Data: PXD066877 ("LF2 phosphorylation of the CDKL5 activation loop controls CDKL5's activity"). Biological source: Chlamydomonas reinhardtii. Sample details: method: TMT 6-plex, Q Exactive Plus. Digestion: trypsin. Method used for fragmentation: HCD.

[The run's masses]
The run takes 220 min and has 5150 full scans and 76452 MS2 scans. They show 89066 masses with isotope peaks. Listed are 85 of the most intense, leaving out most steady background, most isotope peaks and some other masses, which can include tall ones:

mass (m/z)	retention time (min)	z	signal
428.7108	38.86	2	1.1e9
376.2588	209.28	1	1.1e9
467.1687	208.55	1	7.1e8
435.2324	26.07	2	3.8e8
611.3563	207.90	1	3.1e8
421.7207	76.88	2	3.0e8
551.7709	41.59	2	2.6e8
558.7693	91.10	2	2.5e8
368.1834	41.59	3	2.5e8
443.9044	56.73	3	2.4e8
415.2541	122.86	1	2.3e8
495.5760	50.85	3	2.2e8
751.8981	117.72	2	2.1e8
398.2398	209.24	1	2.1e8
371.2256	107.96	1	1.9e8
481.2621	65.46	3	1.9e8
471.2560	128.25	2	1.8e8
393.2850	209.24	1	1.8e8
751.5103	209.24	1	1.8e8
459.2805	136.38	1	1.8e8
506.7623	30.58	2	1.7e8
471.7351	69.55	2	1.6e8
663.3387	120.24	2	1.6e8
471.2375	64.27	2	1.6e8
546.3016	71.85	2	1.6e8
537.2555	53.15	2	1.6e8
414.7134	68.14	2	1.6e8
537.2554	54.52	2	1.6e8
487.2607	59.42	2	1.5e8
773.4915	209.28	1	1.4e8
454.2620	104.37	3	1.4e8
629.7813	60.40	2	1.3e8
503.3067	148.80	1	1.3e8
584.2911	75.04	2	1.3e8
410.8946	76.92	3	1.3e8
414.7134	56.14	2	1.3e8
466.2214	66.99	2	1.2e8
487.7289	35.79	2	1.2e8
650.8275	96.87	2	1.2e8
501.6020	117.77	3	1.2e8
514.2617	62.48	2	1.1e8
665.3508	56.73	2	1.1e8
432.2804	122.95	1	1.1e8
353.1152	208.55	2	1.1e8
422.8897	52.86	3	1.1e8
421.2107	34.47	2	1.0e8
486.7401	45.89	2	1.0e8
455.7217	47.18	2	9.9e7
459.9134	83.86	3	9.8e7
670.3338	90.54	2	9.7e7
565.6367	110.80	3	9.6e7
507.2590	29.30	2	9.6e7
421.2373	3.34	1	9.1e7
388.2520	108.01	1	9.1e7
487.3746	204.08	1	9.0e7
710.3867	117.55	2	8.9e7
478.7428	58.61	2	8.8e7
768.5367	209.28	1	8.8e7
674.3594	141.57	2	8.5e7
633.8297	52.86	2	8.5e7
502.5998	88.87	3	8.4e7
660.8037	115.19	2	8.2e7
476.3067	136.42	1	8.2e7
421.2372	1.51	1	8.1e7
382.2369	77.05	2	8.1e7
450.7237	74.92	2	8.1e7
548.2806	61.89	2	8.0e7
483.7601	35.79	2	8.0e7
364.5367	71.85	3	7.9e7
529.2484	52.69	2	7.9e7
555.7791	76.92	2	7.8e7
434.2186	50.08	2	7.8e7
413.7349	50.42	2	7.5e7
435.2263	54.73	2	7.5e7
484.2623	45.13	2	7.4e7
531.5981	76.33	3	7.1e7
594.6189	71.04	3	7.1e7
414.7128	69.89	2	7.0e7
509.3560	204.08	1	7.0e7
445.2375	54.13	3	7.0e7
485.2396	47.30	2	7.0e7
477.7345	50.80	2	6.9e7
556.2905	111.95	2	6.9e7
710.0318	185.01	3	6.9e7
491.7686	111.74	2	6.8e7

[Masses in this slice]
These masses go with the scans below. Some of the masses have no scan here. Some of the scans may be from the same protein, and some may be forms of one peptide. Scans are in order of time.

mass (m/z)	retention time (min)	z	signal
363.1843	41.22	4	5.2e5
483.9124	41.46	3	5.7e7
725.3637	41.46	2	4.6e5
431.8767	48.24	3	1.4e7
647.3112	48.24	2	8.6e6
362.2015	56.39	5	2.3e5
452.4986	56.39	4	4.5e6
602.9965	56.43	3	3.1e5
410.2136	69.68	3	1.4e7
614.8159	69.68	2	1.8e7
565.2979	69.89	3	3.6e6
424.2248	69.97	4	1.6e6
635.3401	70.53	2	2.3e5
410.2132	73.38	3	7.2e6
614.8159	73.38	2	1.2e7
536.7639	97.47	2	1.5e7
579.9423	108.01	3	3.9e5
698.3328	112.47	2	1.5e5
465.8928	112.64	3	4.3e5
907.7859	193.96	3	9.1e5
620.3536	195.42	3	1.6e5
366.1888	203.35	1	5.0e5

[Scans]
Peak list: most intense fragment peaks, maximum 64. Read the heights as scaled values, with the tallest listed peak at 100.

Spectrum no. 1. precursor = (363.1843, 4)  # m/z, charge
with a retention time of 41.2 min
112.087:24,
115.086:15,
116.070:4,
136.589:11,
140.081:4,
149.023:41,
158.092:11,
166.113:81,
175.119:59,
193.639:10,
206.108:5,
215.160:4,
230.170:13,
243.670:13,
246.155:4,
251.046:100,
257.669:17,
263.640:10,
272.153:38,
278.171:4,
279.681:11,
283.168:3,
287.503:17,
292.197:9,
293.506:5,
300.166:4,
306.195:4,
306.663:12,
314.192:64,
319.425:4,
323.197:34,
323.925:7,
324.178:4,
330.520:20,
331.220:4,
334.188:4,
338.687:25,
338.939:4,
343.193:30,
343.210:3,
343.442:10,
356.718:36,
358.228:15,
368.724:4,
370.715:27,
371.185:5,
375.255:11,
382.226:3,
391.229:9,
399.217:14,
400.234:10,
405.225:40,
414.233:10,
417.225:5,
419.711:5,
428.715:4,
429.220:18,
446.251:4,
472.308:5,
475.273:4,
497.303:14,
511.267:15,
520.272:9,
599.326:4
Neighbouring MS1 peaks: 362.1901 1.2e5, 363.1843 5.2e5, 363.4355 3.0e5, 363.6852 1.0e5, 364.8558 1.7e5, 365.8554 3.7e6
Proposed peptides: {"[TMT6plex]-QRPES[Phospho]PDRR": "99%"}
From: Uncharacterized protein (CHLRE_08g358561v5, A0A2K3DGA2)
Annotation: 175.119: y1 +R, 331.220: y2 +R, 166.113: y2++, 446.251: y3 +D, 272.153: y4++ +P, 358.228: b1 +[TMT6plex]-Q, 257.669: b2++ +R, 306.195: b3++ +P, 370.715: b4++ +E, 158.092: y1-NH3, 314.192: y2-NH3, 429.220: y3-NH3, 263.640: y4-NH3++, 306.663: y5-H3PO4++, 371.185: y6-H3PO4++, 419.711: y7-H3PO4++, 497.303: b2-NH3, 405.225: b5-H3PO4++, 511.267: b7-H3PO4++, 338.687: precursor-H3PO4++++, 112.087: imm. R-NH3, 230.170: whole tag, 338.939: precursor-H3PO4++++ M+1

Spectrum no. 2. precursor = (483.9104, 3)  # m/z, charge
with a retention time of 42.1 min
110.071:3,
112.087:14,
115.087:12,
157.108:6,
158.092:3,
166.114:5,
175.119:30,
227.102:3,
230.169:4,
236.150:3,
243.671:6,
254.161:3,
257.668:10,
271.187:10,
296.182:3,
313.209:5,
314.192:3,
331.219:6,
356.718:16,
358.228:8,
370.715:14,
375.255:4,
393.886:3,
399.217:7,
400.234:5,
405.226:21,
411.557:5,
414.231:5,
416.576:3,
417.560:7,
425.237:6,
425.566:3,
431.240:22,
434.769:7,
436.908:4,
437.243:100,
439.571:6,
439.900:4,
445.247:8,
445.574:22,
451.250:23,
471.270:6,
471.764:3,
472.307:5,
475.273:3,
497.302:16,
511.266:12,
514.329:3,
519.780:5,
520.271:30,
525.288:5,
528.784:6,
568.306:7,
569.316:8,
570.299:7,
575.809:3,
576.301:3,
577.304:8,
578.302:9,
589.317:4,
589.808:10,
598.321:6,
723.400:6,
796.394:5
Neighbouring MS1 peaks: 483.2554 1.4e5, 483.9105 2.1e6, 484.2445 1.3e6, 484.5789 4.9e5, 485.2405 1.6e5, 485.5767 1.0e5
The same neutral mass as scan 1, at another charge. Shared peaks include scan 1's b1, b2++, b4++, y1, y2 and y2++.
Proposed peptides: {"[TMT6plex]-QRPES[Phospho]PDRR": "99%"}
From: Uncharacterized protein (CHLRE_08g358561v5, A0A2K3DGA2)
Annotation: 175.119: y1 +R, 331.219: y2 +R, 166.114: y2++, 358.228: b1 +[TMT6plex]-Q, 514.329: b2 +R, 257.668: b2++, 370.715: b4++ +PE, 157.108: y1-H2O, 158.092: y1-NH3, 313.209: y2-H2O, 314.192: y2-NH3, 525.288: y4-H2O, 497.302: b2-NH3, 723.400: b4-NH3, 405.226: b5-H3PO4++, 511.266: b7-H3PO4++, 589.317: b8-H3PO4++, 451.250: precursor-H3PO4+++, 112.087: imm. R-NH3, 230.169: whole tag

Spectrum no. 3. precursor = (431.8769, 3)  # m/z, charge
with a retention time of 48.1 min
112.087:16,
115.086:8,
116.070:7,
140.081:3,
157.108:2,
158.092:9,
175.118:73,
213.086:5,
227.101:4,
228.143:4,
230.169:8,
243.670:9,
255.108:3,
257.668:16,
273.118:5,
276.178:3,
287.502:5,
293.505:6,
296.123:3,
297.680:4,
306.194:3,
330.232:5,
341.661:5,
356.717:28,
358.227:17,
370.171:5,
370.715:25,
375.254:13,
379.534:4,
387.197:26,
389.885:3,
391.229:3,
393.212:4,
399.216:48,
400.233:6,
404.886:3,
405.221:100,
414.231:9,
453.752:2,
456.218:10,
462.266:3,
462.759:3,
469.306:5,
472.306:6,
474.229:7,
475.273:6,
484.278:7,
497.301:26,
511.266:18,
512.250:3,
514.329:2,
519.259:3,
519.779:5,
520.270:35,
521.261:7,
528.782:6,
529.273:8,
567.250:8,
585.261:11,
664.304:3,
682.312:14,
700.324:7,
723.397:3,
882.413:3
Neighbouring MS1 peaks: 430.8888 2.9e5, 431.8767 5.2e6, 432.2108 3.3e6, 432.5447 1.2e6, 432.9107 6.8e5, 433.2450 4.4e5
Against scan 1, the neutral mass is about 156.10 Da lighter. Shared peaks include scan 1's b1, b2++, b3++, b4++ and y1.
Proposed peptides: {"[TMT6plex]-QRPES[Phospho]PDR": "99%"}
From: Uncharacterized protein (CHLRE_08g358561v5, A0A2K3DGA2)
Annotation: 175.118: y1 +R, 387.197: y3 +PD, 358.227: b1 +[TMT6plex]-Q, 514.329: b2 +R, 257.668: b2++, 306.194: b3++ +P, 370.715: b4++ +E, 157.108: y1-H2O, 158.092: y1-NH3, 273.118: y2-NH3, 370.171: y3-NH3, 456.218: y4-H3PO4, 585.261: y5-H3PO4, 682.312: y6-H3PO4, 341.661: y6-H3PO4++, 497.301: b2-NH3, 297.680: b3-NH3++, 723.397: b4-NH3, 405.221: b5-H3PO4++, 453.752: b6-H3PO4++, 511.266: b7-H3PO4++, 330.232: a1, 399.216: precursor-H3PO4+++, 213.086: internal PD, 227.101: internal PE, 112.087: imm. R-NH3, 230.169: whole tag

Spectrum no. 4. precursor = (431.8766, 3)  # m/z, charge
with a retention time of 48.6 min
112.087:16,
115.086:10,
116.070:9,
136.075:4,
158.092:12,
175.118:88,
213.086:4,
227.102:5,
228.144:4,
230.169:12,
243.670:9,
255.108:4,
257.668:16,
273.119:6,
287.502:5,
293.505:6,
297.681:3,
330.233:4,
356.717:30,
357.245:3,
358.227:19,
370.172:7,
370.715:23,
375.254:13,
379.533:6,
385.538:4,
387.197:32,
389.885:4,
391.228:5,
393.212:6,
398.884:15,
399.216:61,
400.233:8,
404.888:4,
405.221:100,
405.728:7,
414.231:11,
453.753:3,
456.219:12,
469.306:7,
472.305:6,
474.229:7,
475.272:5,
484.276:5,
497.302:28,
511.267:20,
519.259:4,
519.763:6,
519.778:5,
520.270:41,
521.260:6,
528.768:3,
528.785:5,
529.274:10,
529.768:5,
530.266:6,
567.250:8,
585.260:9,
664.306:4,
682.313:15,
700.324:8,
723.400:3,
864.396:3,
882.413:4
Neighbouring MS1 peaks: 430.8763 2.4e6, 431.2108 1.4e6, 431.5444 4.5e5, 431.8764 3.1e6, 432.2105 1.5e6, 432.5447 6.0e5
Same precursor as scan 3. The peaks in common include scan 3's b1, b2++, b4++, y1 and y3.
Proposed peptides: {"[TMT6plex]-QRPES[Phospho]PDR": "99%"}
From: Uncharacterized protein (CHLRE_08g358561v5, A0A2K3DGA2)
Annotation: 175.118: y1 +R, 387.197: y3 +PD, 358.227: b1 +[TMT6plex]-Q, 257.668: b2++ +R, 370.715: b4++ +PE, 158.092: y1-NH3, 273.119: y2-NH3, 370.172: y3-NH3, 456.219: y4-H3PO4, 585.260: y5-H3PO4, 682.313: y6-H3PO4, 497.302: b2-NH3, 297.681: b3-NH3++, 723.400: b4-NH3, 405.221: b5-H3PO4++, 453.753: b6-H3PO4++, 511.267: b7-H3PO4++, 330.233: a1, 399.216: precursor-H3PO4+++, 213.086: internal PD, 227.102: internal PE, 112.087: imm. R-NH3, 230.169: whole tag

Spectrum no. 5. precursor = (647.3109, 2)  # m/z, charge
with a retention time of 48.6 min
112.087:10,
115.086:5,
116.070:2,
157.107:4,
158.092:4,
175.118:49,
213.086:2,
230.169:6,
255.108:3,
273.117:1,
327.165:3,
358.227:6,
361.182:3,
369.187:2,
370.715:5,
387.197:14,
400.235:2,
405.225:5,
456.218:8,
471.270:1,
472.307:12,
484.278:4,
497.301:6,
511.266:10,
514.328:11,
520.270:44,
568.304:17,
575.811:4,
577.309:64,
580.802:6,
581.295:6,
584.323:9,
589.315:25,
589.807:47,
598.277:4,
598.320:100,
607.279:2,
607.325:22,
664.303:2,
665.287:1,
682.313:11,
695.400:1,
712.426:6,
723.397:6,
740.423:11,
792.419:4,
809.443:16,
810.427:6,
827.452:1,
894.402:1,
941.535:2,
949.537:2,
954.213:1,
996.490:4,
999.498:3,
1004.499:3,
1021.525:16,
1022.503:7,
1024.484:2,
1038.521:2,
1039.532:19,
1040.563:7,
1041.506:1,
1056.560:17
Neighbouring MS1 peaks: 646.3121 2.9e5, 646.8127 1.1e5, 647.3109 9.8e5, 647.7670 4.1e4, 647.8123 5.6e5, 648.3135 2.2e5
The same neutral mass as scan 4, in a different charge state and at about the same time. Recurring here: that scan's b1, b4++, y1 and y3.
Proposed peptides: {"[TMT6plex]-QRPES[Phospho]PDR": "99%"}
From: Uncharacterized protein (CHLRE_08g358561v5, A0A2K3DGA2)
Annotation: 175.118: y1 +R, 387.197: y3 +PD, 358.227: b1 +[TMT6plex]-Q, 514.328: b2 +R, 740.423: b4 +PE, 370.715: b4++, 157.107: y1-H2O, 158.092: y1-NH3, 273.117: y2-NH3, 369.187: y3-H2O, 456.218: y4-H3PO4, 682.313: y6-H3PO4, 497.301: b2-NH3, 723.397: b4-NH3, 809.443: b5-H3PO4, 405.225: b5-H3PO4++, 1021.525: b7-H3PO4, 511.266: b7-H3PO4++, 712.426: a4, 598.320: precursor-H3PO4++, 213.086: internal PD, 112.087: imm. R-NH3, 230.169: whole tag

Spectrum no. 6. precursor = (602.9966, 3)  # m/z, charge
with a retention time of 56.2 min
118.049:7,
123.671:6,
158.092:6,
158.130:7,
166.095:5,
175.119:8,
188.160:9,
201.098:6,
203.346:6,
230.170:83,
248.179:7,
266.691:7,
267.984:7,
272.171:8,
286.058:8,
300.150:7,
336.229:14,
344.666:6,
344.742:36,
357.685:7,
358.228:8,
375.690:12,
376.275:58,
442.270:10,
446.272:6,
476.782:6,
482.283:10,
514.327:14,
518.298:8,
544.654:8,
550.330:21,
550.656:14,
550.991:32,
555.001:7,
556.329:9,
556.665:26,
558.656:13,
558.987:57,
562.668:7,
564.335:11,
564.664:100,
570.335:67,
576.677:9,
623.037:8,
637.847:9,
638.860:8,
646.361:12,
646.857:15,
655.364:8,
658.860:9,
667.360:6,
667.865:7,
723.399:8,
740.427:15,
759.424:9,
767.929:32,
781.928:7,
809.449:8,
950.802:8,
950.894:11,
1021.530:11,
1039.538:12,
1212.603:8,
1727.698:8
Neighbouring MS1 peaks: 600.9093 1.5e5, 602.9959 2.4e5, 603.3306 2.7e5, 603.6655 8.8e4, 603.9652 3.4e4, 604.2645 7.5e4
Against scan 2, this peptide measures about 357.26 Da heavier. Recurring here: scan 2's b1 and b2. Moved by the same mass, divided by the ion's charge: that scan's y2++ to 344.742 (y3++ here).
Proposed peptides: {"[TMT6plex]-QRPES[Phospho]PDRRK[TMT6plex]": "99%"}
From: Uncharacterized protein (CHLRE_08g358561v5, A0A2K3DGA2)
Annotation: 376.275: y1 +K[TMT6plex], 266.691: y2++ +R, 344.742: y3++ +R, 358.228: b1 +[TMT6plex]-Q, 514.327: b2 +R, 740.427: b4 +PE, 336.229: y3-NH3++, 442.270: y5-NH3++, 723.399: b4-NH3, 809.449: b5-H3PO4, 1021.530: b7-H3PO4, 667.360: b9-H3PO4++, 570.335: precursor-H3PO4+++, 230.170: whole tag, 667.865: b9-H3PO4++ M+1

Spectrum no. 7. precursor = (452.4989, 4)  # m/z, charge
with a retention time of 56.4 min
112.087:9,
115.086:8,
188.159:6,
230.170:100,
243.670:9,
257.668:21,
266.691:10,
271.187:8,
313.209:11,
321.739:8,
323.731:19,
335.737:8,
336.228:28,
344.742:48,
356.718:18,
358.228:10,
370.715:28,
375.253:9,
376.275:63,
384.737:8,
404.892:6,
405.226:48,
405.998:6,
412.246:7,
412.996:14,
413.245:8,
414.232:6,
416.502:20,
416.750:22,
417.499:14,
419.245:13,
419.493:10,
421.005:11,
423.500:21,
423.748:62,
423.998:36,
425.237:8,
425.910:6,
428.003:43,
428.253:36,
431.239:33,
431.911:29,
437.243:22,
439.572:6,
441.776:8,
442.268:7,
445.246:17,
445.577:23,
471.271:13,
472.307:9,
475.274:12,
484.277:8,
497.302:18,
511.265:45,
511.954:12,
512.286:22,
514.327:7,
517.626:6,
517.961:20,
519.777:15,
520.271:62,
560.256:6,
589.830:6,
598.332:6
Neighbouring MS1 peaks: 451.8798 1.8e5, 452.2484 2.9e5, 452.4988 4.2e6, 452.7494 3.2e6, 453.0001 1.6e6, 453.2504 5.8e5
Same neutral mass as scan 6, at another charge and at about the same time. The peaks in common include that scan's b1, b2, y1, y2++ and y3++.
Proposed peptides: {"[TMT6plex]-QRPES[Phospho]PDRRK[TMT6plex]": "99%"}
From: Uncharacterized protein (CHLRE_08g358561v5, A0A2K3DGA2)
Annotation: 376.275: y1 +K[TMT6plex], 266.691: y2++ +R, 344.742: y3++ +R, 358.228: b1 +[TMT6plex]-Q, 514.327: b2 +R, 257.668: b2++, 370.715: b4++ +PE, 560.256: b7++ +S[Phospho]PD, 336.228: y3-NH3++, 441.776: y5-H2O++, 442.268: y5-NH3++, 497.302: b2-NH3, 405.226: b5-H3PO4++, 511.265: b7-H3PO4++, 428.003: precursor-H3PO4++++, 112.087: imm. R-NH3, 230.170: whole tag, 428.253: precursor-H3PO4++++ M+1

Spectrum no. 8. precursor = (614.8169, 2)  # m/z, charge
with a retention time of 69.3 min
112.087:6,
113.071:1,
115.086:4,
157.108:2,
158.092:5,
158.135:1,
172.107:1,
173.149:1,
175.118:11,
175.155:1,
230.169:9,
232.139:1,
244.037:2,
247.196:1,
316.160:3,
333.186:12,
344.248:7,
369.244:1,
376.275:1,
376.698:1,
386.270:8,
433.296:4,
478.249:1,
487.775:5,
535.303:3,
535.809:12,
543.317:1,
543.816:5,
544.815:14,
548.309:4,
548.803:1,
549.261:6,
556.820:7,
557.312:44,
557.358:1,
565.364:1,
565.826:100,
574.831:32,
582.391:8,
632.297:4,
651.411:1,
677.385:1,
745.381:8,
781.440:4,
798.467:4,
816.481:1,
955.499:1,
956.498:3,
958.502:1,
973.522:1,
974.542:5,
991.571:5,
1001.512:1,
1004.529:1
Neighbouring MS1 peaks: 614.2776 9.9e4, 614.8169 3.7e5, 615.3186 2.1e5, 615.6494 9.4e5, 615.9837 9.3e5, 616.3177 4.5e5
Proposed peptides: {"[TMT6plex]-RLT[Phospho]SETGR": "98%"}
From: Kinesin motor domain-containing protein (CHLRE_12g546100v5, A0A2K3D6I6)
Annotation: 175.118: y1 +R, 232.139: y2 +G, 333.186: y3 +T, 549.261: y5 +SE, 386.270: b1 +[TMT6plex]-R, 157.108: y1-H2O, 158.092: y1-NH3, 316.160: y3-NH3, 632.297: y6-H3PO4, 745.381: y7-H3PO4, 582.391: b3-H3PO4, 798.467: b5-H3PO4, 565.826: precursor-H3PO4++, 112.087: imm. R-NH3, 230.169: whole tag

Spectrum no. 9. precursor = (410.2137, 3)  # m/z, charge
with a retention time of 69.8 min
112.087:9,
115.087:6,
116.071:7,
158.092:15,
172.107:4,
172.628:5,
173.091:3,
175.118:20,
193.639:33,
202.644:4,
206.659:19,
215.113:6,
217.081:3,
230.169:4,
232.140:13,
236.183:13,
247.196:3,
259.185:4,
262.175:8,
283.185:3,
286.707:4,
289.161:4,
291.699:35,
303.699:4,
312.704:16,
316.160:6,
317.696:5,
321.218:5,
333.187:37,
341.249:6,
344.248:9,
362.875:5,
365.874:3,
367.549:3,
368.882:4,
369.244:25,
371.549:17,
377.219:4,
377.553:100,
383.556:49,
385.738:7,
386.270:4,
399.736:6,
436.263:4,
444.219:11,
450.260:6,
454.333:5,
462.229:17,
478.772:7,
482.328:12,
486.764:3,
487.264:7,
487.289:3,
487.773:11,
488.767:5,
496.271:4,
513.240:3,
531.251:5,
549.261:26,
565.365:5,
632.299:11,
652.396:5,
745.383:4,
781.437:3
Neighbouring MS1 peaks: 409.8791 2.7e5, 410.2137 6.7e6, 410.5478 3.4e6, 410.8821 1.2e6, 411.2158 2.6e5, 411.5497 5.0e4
Same neutral mass as scan 8, in a different charge state. Shared peaks include scan 8's b1, y1, y2, y3 and y5.
Proposed peptides: {"[TMT6plex]-RLT[Phospho]SETGR": "98%"}
From: Kinesin motor domain-containing protein (CHLRE_12g546100v5, A0A2K3D6I6)
Annotation: 175.118: y1 +R, 232.140: y2 +G, 333.187: y3 +T, 462.229: y4 +E, 549.261: y5 +S, 386.270: b1 +[TMT6plex]-R, 193.639: b1++, 158.092: y1-NH3, 215.113: y2-NH3, 316.160: y3-NH3, 444.219: y4-H2O, 531.251: y5-H2O, 632.299: y6-H3PO4, 745.383: y7-H3PO4, 482.328: b2-NH3, 291.699: b3-H3PO4++, 399.736: b5-H3PO4++, 450.260: b6-H3PO4++, 478.772: b7-H3PO4++, 377.553: precursor-H3PO4+++, 217.081: internal SE, 112.087: imm. R-NH3, 230.169: whole tag

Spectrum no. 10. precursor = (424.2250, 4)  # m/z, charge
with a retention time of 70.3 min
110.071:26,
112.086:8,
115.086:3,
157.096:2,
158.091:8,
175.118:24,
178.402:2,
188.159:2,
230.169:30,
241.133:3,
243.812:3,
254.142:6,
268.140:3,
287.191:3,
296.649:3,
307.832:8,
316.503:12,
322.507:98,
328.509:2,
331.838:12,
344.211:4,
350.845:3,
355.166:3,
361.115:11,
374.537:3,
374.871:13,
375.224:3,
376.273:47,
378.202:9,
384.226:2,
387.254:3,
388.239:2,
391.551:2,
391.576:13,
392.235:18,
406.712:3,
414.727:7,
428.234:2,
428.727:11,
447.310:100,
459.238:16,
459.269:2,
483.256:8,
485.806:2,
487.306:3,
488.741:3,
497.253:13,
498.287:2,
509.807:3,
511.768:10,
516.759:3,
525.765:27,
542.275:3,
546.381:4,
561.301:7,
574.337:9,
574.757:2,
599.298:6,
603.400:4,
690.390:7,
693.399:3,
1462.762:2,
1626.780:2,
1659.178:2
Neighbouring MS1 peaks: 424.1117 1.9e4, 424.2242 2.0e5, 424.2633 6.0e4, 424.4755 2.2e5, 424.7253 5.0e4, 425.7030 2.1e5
Proposed peptides: {"[TMT6plex]-GGDT[Phospho]GRTHGVAK[TMT6plex]": "95%", "[TMT6plex]-GGDTGRT[Phospho]HGVAK[TMT6plex]": "5%"}
Positional isomers that this scan does not fully resolve.
From: Kinesin motor domain-containing protein (CHLRE_12g546100v5, A0A2K3D6I6)
Annotation (first sequence): 376.273: y1 +K[TMT6plex], 447.310: y2 +A, 546.381: y3 +V, 603.400: y4 +G, 287.191: b1 +[TMT6plex]-G, 344.211: b2 +G, 459.238: b3 +D, 574.757: b9++, 542.275: b4-H3PO4, 599.298: b5-H3PO4, 378.202: b6-H3PO4++, 428.727: b7-H3PO4++, 497.253: b8-H3PO4++, 525.765: b9-H3PO4++, 157.096: internal GV, 110.071: imm. H, 112.086: imm. R-NH3, 230.169: whole tag

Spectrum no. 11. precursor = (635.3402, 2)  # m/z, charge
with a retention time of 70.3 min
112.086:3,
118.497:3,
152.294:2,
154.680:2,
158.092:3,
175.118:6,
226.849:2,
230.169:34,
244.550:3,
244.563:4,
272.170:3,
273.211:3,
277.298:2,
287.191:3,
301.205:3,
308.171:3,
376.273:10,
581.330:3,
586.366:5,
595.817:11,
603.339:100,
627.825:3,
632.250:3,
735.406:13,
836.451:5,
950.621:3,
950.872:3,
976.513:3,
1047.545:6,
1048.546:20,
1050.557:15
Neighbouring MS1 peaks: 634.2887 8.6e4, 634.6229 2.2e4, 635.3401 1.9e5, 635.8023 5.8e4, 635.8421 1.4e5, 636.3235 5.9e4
Proposed peptides: no reliable match

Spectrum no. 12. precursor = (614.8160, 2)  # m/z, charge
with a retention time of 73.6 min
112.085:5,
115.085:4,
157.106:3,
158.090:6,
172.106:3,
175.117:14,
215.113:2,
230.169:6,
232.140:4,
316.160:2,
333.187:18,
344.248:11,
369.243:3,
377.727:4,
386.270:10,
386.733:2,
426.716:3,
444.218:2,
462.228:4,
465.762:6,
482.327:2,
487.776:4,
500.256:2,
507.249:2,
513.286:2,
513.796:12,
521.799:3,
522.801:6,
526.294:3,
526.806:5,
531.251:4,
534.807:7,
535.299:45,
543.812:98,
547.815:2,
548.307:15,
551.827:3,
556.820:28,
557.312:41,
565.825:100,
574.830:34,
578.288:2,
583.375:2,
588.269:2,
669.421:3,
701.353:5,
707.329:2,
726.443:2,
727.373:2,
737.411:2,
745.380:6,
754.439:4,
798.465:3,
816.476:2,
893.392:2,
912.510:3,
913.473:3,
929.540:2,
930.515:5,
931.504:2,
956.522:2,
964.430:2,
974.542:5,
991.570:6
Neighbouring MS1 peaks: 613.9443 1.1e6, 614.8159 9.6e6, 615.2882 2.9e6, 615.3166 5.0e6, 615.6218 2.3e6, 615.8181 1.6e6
The same precursor as scan 8, but 4 min later. A modification may sit on another residue here, which would move the fragments between the two sites. The peaks in common include that scan's b1, y1, y2 and y3.
Proposed peptides: {"[TMT6plex]-RLTS[Phospho]ETGR": "95%"}
From: Kinesin motor domain-containing protein (CHLRE_12g546100v5, A0A2K3D6I6)
Annotation: 175.117: y1 +R, 232.140: y2 +G, 333.187: y3 +T, 462.228: y4 +E, 386.270: b1 +[TMT6plex]-R, 157.106: y1-H2O, 158.090: y1-NH3, 215.113: y2-NH3, 316.160: y3-NH3, 444.218: y4-H2O, 531.251: y5-H3PO4, 745.380: y7-H3PO4, 482.327: b2-NH3, 583.375: b3-NH3, 669.421: b4-H3PO4, 798.465: b5-H3PO4, 565.825: precursor-H3PO4++, 112.085: imm. R-NH3, 230.169: whole tag

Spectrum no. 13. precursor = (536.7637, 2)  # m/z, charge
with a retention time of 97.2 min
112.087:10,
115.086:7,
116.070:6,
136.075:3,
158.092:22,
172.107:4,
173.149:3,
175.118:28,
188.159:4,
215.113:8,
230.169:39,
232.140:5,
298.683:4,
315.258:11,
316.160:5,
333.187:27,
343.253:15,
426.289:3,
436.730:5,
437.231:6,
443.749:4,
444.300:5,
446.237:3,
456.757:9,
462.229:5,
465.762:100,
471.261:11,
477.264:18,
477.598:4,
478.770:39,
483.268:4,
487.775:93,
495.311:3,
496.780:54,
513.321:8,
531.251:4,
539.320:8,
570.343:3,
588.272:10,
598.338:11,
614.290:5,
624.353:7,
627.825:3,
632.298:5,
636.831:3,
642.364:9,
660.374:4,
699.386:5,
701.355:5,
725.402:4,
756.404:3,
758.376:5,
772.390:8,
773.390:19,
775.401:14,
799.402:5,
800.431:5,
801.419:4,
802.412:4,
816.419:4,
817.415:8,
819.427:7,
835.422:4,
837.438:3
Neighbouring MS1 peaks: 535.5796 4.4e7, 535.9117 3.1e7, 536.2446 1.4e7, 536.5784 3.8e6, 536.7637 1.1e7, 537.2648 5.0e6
Compared with scan 12, this peptide measures about 156.10 Da lighter. Recurring here: that scan's y1, y2, y3 and y4.
Proposed peptides: {"[TMT6plex]-LTS[Phospho]ETGR": "98%"}
From: Kinesin motor domain-containing protein (CHLRE_12g546100v5, A0A2K3D6I6)
Annotation: 175.118: y1 +R, 232.140: y2 +G, 333.187: y3 +T, 462.229: y4 +E, 343.253: b1 +[TMT6plex]-L, 444.300: b2 +T, 158.092: y1-NH3, 215.113: y2-NH3, 316.160: y3-NH3, 531.251: y5-H3PO4, 632.298: y6-H3PO4, 426.289: b2-H2O, 513.321: b3-H3PO4, 642.364: b4-H3PO4, 800.431: b6-H3PO4, 315.258: a1, 487.775: precursor-H3PO4++, 112.087: imm. R-NH3, 230.169: whole tag

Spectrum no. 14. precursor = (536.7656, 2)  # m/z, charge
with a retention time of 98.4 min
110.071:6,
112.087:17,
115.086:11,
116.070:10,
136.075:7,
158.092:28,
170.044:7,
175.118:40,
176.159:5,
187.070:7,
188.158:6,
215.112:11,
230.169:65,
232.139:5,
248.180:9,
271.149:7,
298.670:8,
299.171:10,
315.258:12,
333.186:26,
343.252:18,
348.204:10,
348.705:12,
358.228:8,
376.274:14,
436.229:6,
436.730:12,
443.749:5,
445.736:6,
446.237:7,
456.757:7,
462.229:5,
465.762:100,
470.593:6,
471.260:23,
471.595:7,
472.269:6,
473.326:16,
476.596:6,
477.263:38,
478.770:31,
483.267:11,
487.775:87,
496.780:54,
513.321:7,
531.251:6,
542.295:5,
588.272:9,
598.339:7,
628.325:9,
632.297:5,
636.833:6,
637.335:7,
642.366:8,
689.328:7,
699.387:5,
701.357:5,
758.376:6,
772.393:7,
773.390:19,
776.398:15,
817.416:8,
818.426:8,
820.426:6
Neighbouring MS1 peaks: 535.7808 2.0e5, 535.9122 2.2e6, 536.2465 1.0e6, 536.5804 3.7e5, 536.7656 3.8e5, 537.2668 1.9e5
Same precursor as scan 13. Recurring here: that scan's b1, y1, y2, y3 and y4.
Proposed peptides: {"[TMT6plex]-LTS[Phospho]ETGR": "90%", "[TMT6plex]-LT[Phospho]SETGR": "10%"}
Positional isomers that this scan does not fully resolve.
From: Kinesin motor domain-containing protein (CHLRE_12g546100v5, A0A2K3D6I6)
Annotation (first sequence): 175.118: y1 +R, 232.139: y2 +G, 333.186: y3 +T, 462.229: y4 +E, 343.252: b1 +[TMT6plex]-L, 158.092: y1-NH3, 215.112: y2-NH3, 531.251: y5-H3PO4, 632.297: y6-H3PO4, 513.321: b3-H3PO4, 642.366: b4-H3PO4, 315.258: a1, 487.775: precursor-H3PO4++, 112.087: imm. R-NH3, 230.169: whole tag

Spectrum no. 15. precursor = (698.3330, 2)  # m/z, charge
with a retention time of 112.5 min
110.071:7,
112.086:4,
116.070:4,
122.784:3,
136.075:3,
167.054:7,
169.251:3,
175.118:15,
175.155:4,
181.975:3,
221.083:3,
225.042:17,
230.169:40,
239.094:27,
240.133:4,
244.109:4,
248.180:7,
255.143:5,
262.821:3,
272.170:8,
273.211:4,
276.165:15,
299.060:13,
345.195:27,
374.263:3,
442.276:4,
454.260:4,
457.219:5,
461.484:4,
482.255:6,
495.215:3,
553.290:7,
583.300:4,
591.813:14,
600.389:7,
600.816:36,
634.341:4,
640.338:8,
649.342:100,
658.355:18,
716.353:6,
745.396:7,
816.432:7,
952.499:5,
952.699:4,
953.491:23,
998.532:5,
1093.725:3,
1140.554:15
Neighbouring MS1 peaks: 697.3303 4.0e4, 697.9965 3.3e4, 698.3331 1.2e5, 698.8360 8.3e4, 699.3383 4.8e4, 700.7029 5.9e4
Proposed peptides: {"[TMT6plex]-DHAYAS[Phospho]GIRP": "99%"}
From: Uncharacterized protein (CHLRE_08g358561v5, A0A2K3DGA2)
Annotation: 116.070: y1 +P, 272.170: y2 +R, 442.276: y4 +GI, 345.195: b1 +[TMT6plex]-D, 482.255: b2 +H, 553.290: b3 +A, 716.353: b4 +Y, 255.143: y2-NH3, 745.396: y7-H3PO4, 816.432: y8-H3PO4, 953.491: y9-H3PO4, 457.219: b7-H3PO4++, 591.813: b9-H3PO4++, 454.260: a2, 649.342: precursor-H3PO4++, 110.071: imm. H, 112.086: imm. R-NH3, 136.075: imm. Y, 230.169: whole tag

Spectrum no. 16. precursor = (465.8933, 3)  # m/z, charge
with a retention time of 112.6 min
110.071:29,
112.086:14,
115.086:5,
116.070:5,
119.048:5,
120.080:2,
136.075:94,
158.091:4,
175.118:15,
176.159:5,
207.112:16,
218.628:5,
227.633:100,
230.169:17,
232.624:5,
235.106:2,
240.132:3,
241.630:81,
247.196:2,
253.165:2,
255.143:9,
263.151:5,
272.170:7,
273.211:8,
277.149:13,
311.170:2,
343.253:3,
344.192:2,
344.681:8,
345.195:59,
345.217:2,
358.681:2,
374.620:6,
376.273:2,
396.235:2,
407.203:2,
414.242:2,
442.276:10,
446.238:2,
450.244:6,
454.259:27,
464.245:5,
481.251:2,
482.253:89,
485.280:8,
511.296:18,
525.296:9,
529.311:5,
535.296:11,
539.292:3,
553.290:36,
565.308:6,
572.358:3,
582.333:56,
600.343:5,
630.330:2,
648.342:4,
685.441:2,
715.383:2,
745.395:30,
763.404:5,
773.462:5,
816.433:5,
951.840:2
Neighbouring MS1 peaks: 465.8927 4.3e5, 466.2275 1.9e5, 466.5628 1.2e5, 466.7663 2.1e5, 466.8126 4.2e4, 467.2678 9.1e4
Same neutral mass as scan 15, in a different charge state and at about the same time. Shared peaks include that scan's b1, b2, b3, y1, y2 and y4.
Proposed peptides: {"[TMT6plex]-DHAYAS[Phospho]GIRP": "99%"}
From: Uncharacterized protein (CHLRE_08g358561v5, A0A2K3DGA2)
Annotation: 116.070: y1 +P, 272.170: y2 +R, 442.276: y4 +GI, 345.195: b1 +[TMT6plex]-D, 482.253: b2 +H, 241.630: b2++, 553.290: b3 +A, 277.149: b3++, 358.681: b4++ +Y, 255.143: y2-NH3, 511.296: y5-H3PO4, 582.333: y6-H3PO4, 745.395: y7-H3PO4, 816.433: y8-H3PO4, 464.245: b2-H2O, 232.624: b2-H2O++, 454.259: a2, 525.296: a3, 207.112: internal AY-CO, 235.106: internal AY, 110.071: imm. H, 112.086: imm. R-NH3, 136.075: imm. Y, 230.169: whole tag

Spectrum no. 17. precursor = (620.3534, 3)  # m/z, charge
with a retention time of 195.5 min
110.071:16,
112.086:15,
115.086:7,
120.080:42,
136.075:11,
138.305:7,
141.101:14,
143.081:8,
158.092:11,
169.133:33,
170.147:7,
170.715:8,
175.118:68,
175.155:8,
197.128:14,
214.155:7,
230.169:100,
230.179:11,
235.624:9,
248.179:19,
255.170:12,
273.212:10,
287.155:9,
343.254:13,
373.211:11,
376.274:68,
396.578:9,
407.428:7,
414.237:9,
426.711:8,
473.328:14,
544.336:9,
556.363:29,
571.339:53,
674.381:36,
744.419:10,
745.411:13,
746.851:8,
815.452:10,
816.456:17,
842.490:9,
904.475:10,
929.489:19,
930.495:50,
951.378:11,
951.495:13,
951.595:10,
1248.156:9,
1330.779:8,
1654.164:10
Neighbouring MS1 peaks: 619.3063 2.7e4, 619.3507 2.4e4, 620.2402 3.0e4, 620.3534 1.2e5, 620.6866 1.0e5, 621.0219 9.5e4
Proposed peptides: none found

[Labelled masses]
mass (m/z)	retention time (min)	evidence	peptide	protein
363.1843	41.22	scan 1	[TMT6plex]-QRPES[Phospho]PDRR	Uncharacterized protein (A0A2K3DGA2)
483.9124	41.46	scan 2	[TMT6plex]-QRPES[Phospho]PDRR	Uncharacterized protein (A0A2K3DGA2)
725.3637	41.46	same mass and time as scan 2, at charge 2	[TMT6plex]-QRPES[Phospho]PDRR	Uncharacterized protein (A0A2K3DGA2)
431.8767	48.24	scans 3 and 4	[TMT6plex]-QRPES[Phospho]PDR	Uncharacterized protein (A0A2K3DGA2)
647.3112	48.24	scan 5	[TMT6plex]-QRPES[Phospho]PDR	Uncharacterized protein (A0A2K3DGA2)
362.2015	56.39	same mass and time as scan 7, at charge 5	[TMT6plex]-QRPES[Phospho]PDRRK[TMT6plex]	Uncharacterized protein (A0A2K3DGA2)
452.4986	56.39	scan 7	[TMT6plex]-QRPES[Phospho]PDRRK[TMT6plex]	Uncharacterized protein (A0A2K3DGA2)
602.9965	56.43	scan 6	[TMT6plex]-QRPES[Phospho]PDRRK[TMT6plex]	Uncharacterized protein (A0A2K3DGA2)
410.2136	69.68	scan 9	[TMT6plex]-RLT[Phospho]SETGR	Kinesin motor domain-containing protein (A0A2K3D6I6)
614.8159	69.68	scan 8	[TMT6plex]-RLT[Phospho]SETGR	Kinesin motor domain-containing protein (A0A2K3D6I6)
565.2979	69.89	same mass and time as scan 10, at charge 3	[TMT6plex]-GGDT[Phospho]GRTHGVAK[TMT6plex] (site uncertain)	Kinesin motor domain-containing protein (A0A2K3D6I6)
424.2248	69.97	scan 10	[TMT6plex]-GGDT[Phospho]GRTHGVAK[TMT6plex] (site uncertain)	Kinesin motor domain-containing protein (A0A2K3D6I6)
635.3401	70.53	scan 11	no label	-
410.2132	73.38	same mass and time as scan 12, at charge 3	[TMT6plex]-RLTS[Phospho]ETGR	Kinesin motor domain-containing protein (A0A2K3D6I6)
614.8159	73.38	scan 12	[TMT6plex]-RLTS[Phospho]ETGR	Kinesin motor domain-containing protein (A0A2K3D6I6)
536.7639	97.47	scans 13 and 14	[TMT6plex]-LTS[Phospho]ETGR	Kinesin motor domain-containing protein (A0A2K3D6I6)
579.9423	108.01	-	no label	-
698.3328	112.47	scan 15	[TMT6plex]-DHAYAS[Phospho]GIRP	Uncharacterized protein (A0A2K3DGA2)
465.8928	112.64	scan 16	[TMT6plex]-DHAYAS[Phospho]GIRP	Uncharacterized protein (A0A2K3DGA2)
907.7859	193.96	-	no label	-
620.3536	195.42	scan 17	no label	-
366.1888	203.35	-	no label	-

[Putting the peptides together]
- Scans 1, 2, 3, 4, 5, 6, 7, 15 and 16: 4 peptides of Uncharacterized protein (CHLRE_08g358561v5, A0A2K3DGA2). These scans cover residues 141-150 and 244-253 of its 253 residues.
- Scans 8, 9, 10, 12, 13 and 14: 3 peptides of Kinesin motor domain-containing protein (CHLRE_12g546100v5, A0A2K3D6I6). These scans cover residues 542-549 and 552-563 of its 1054 residues.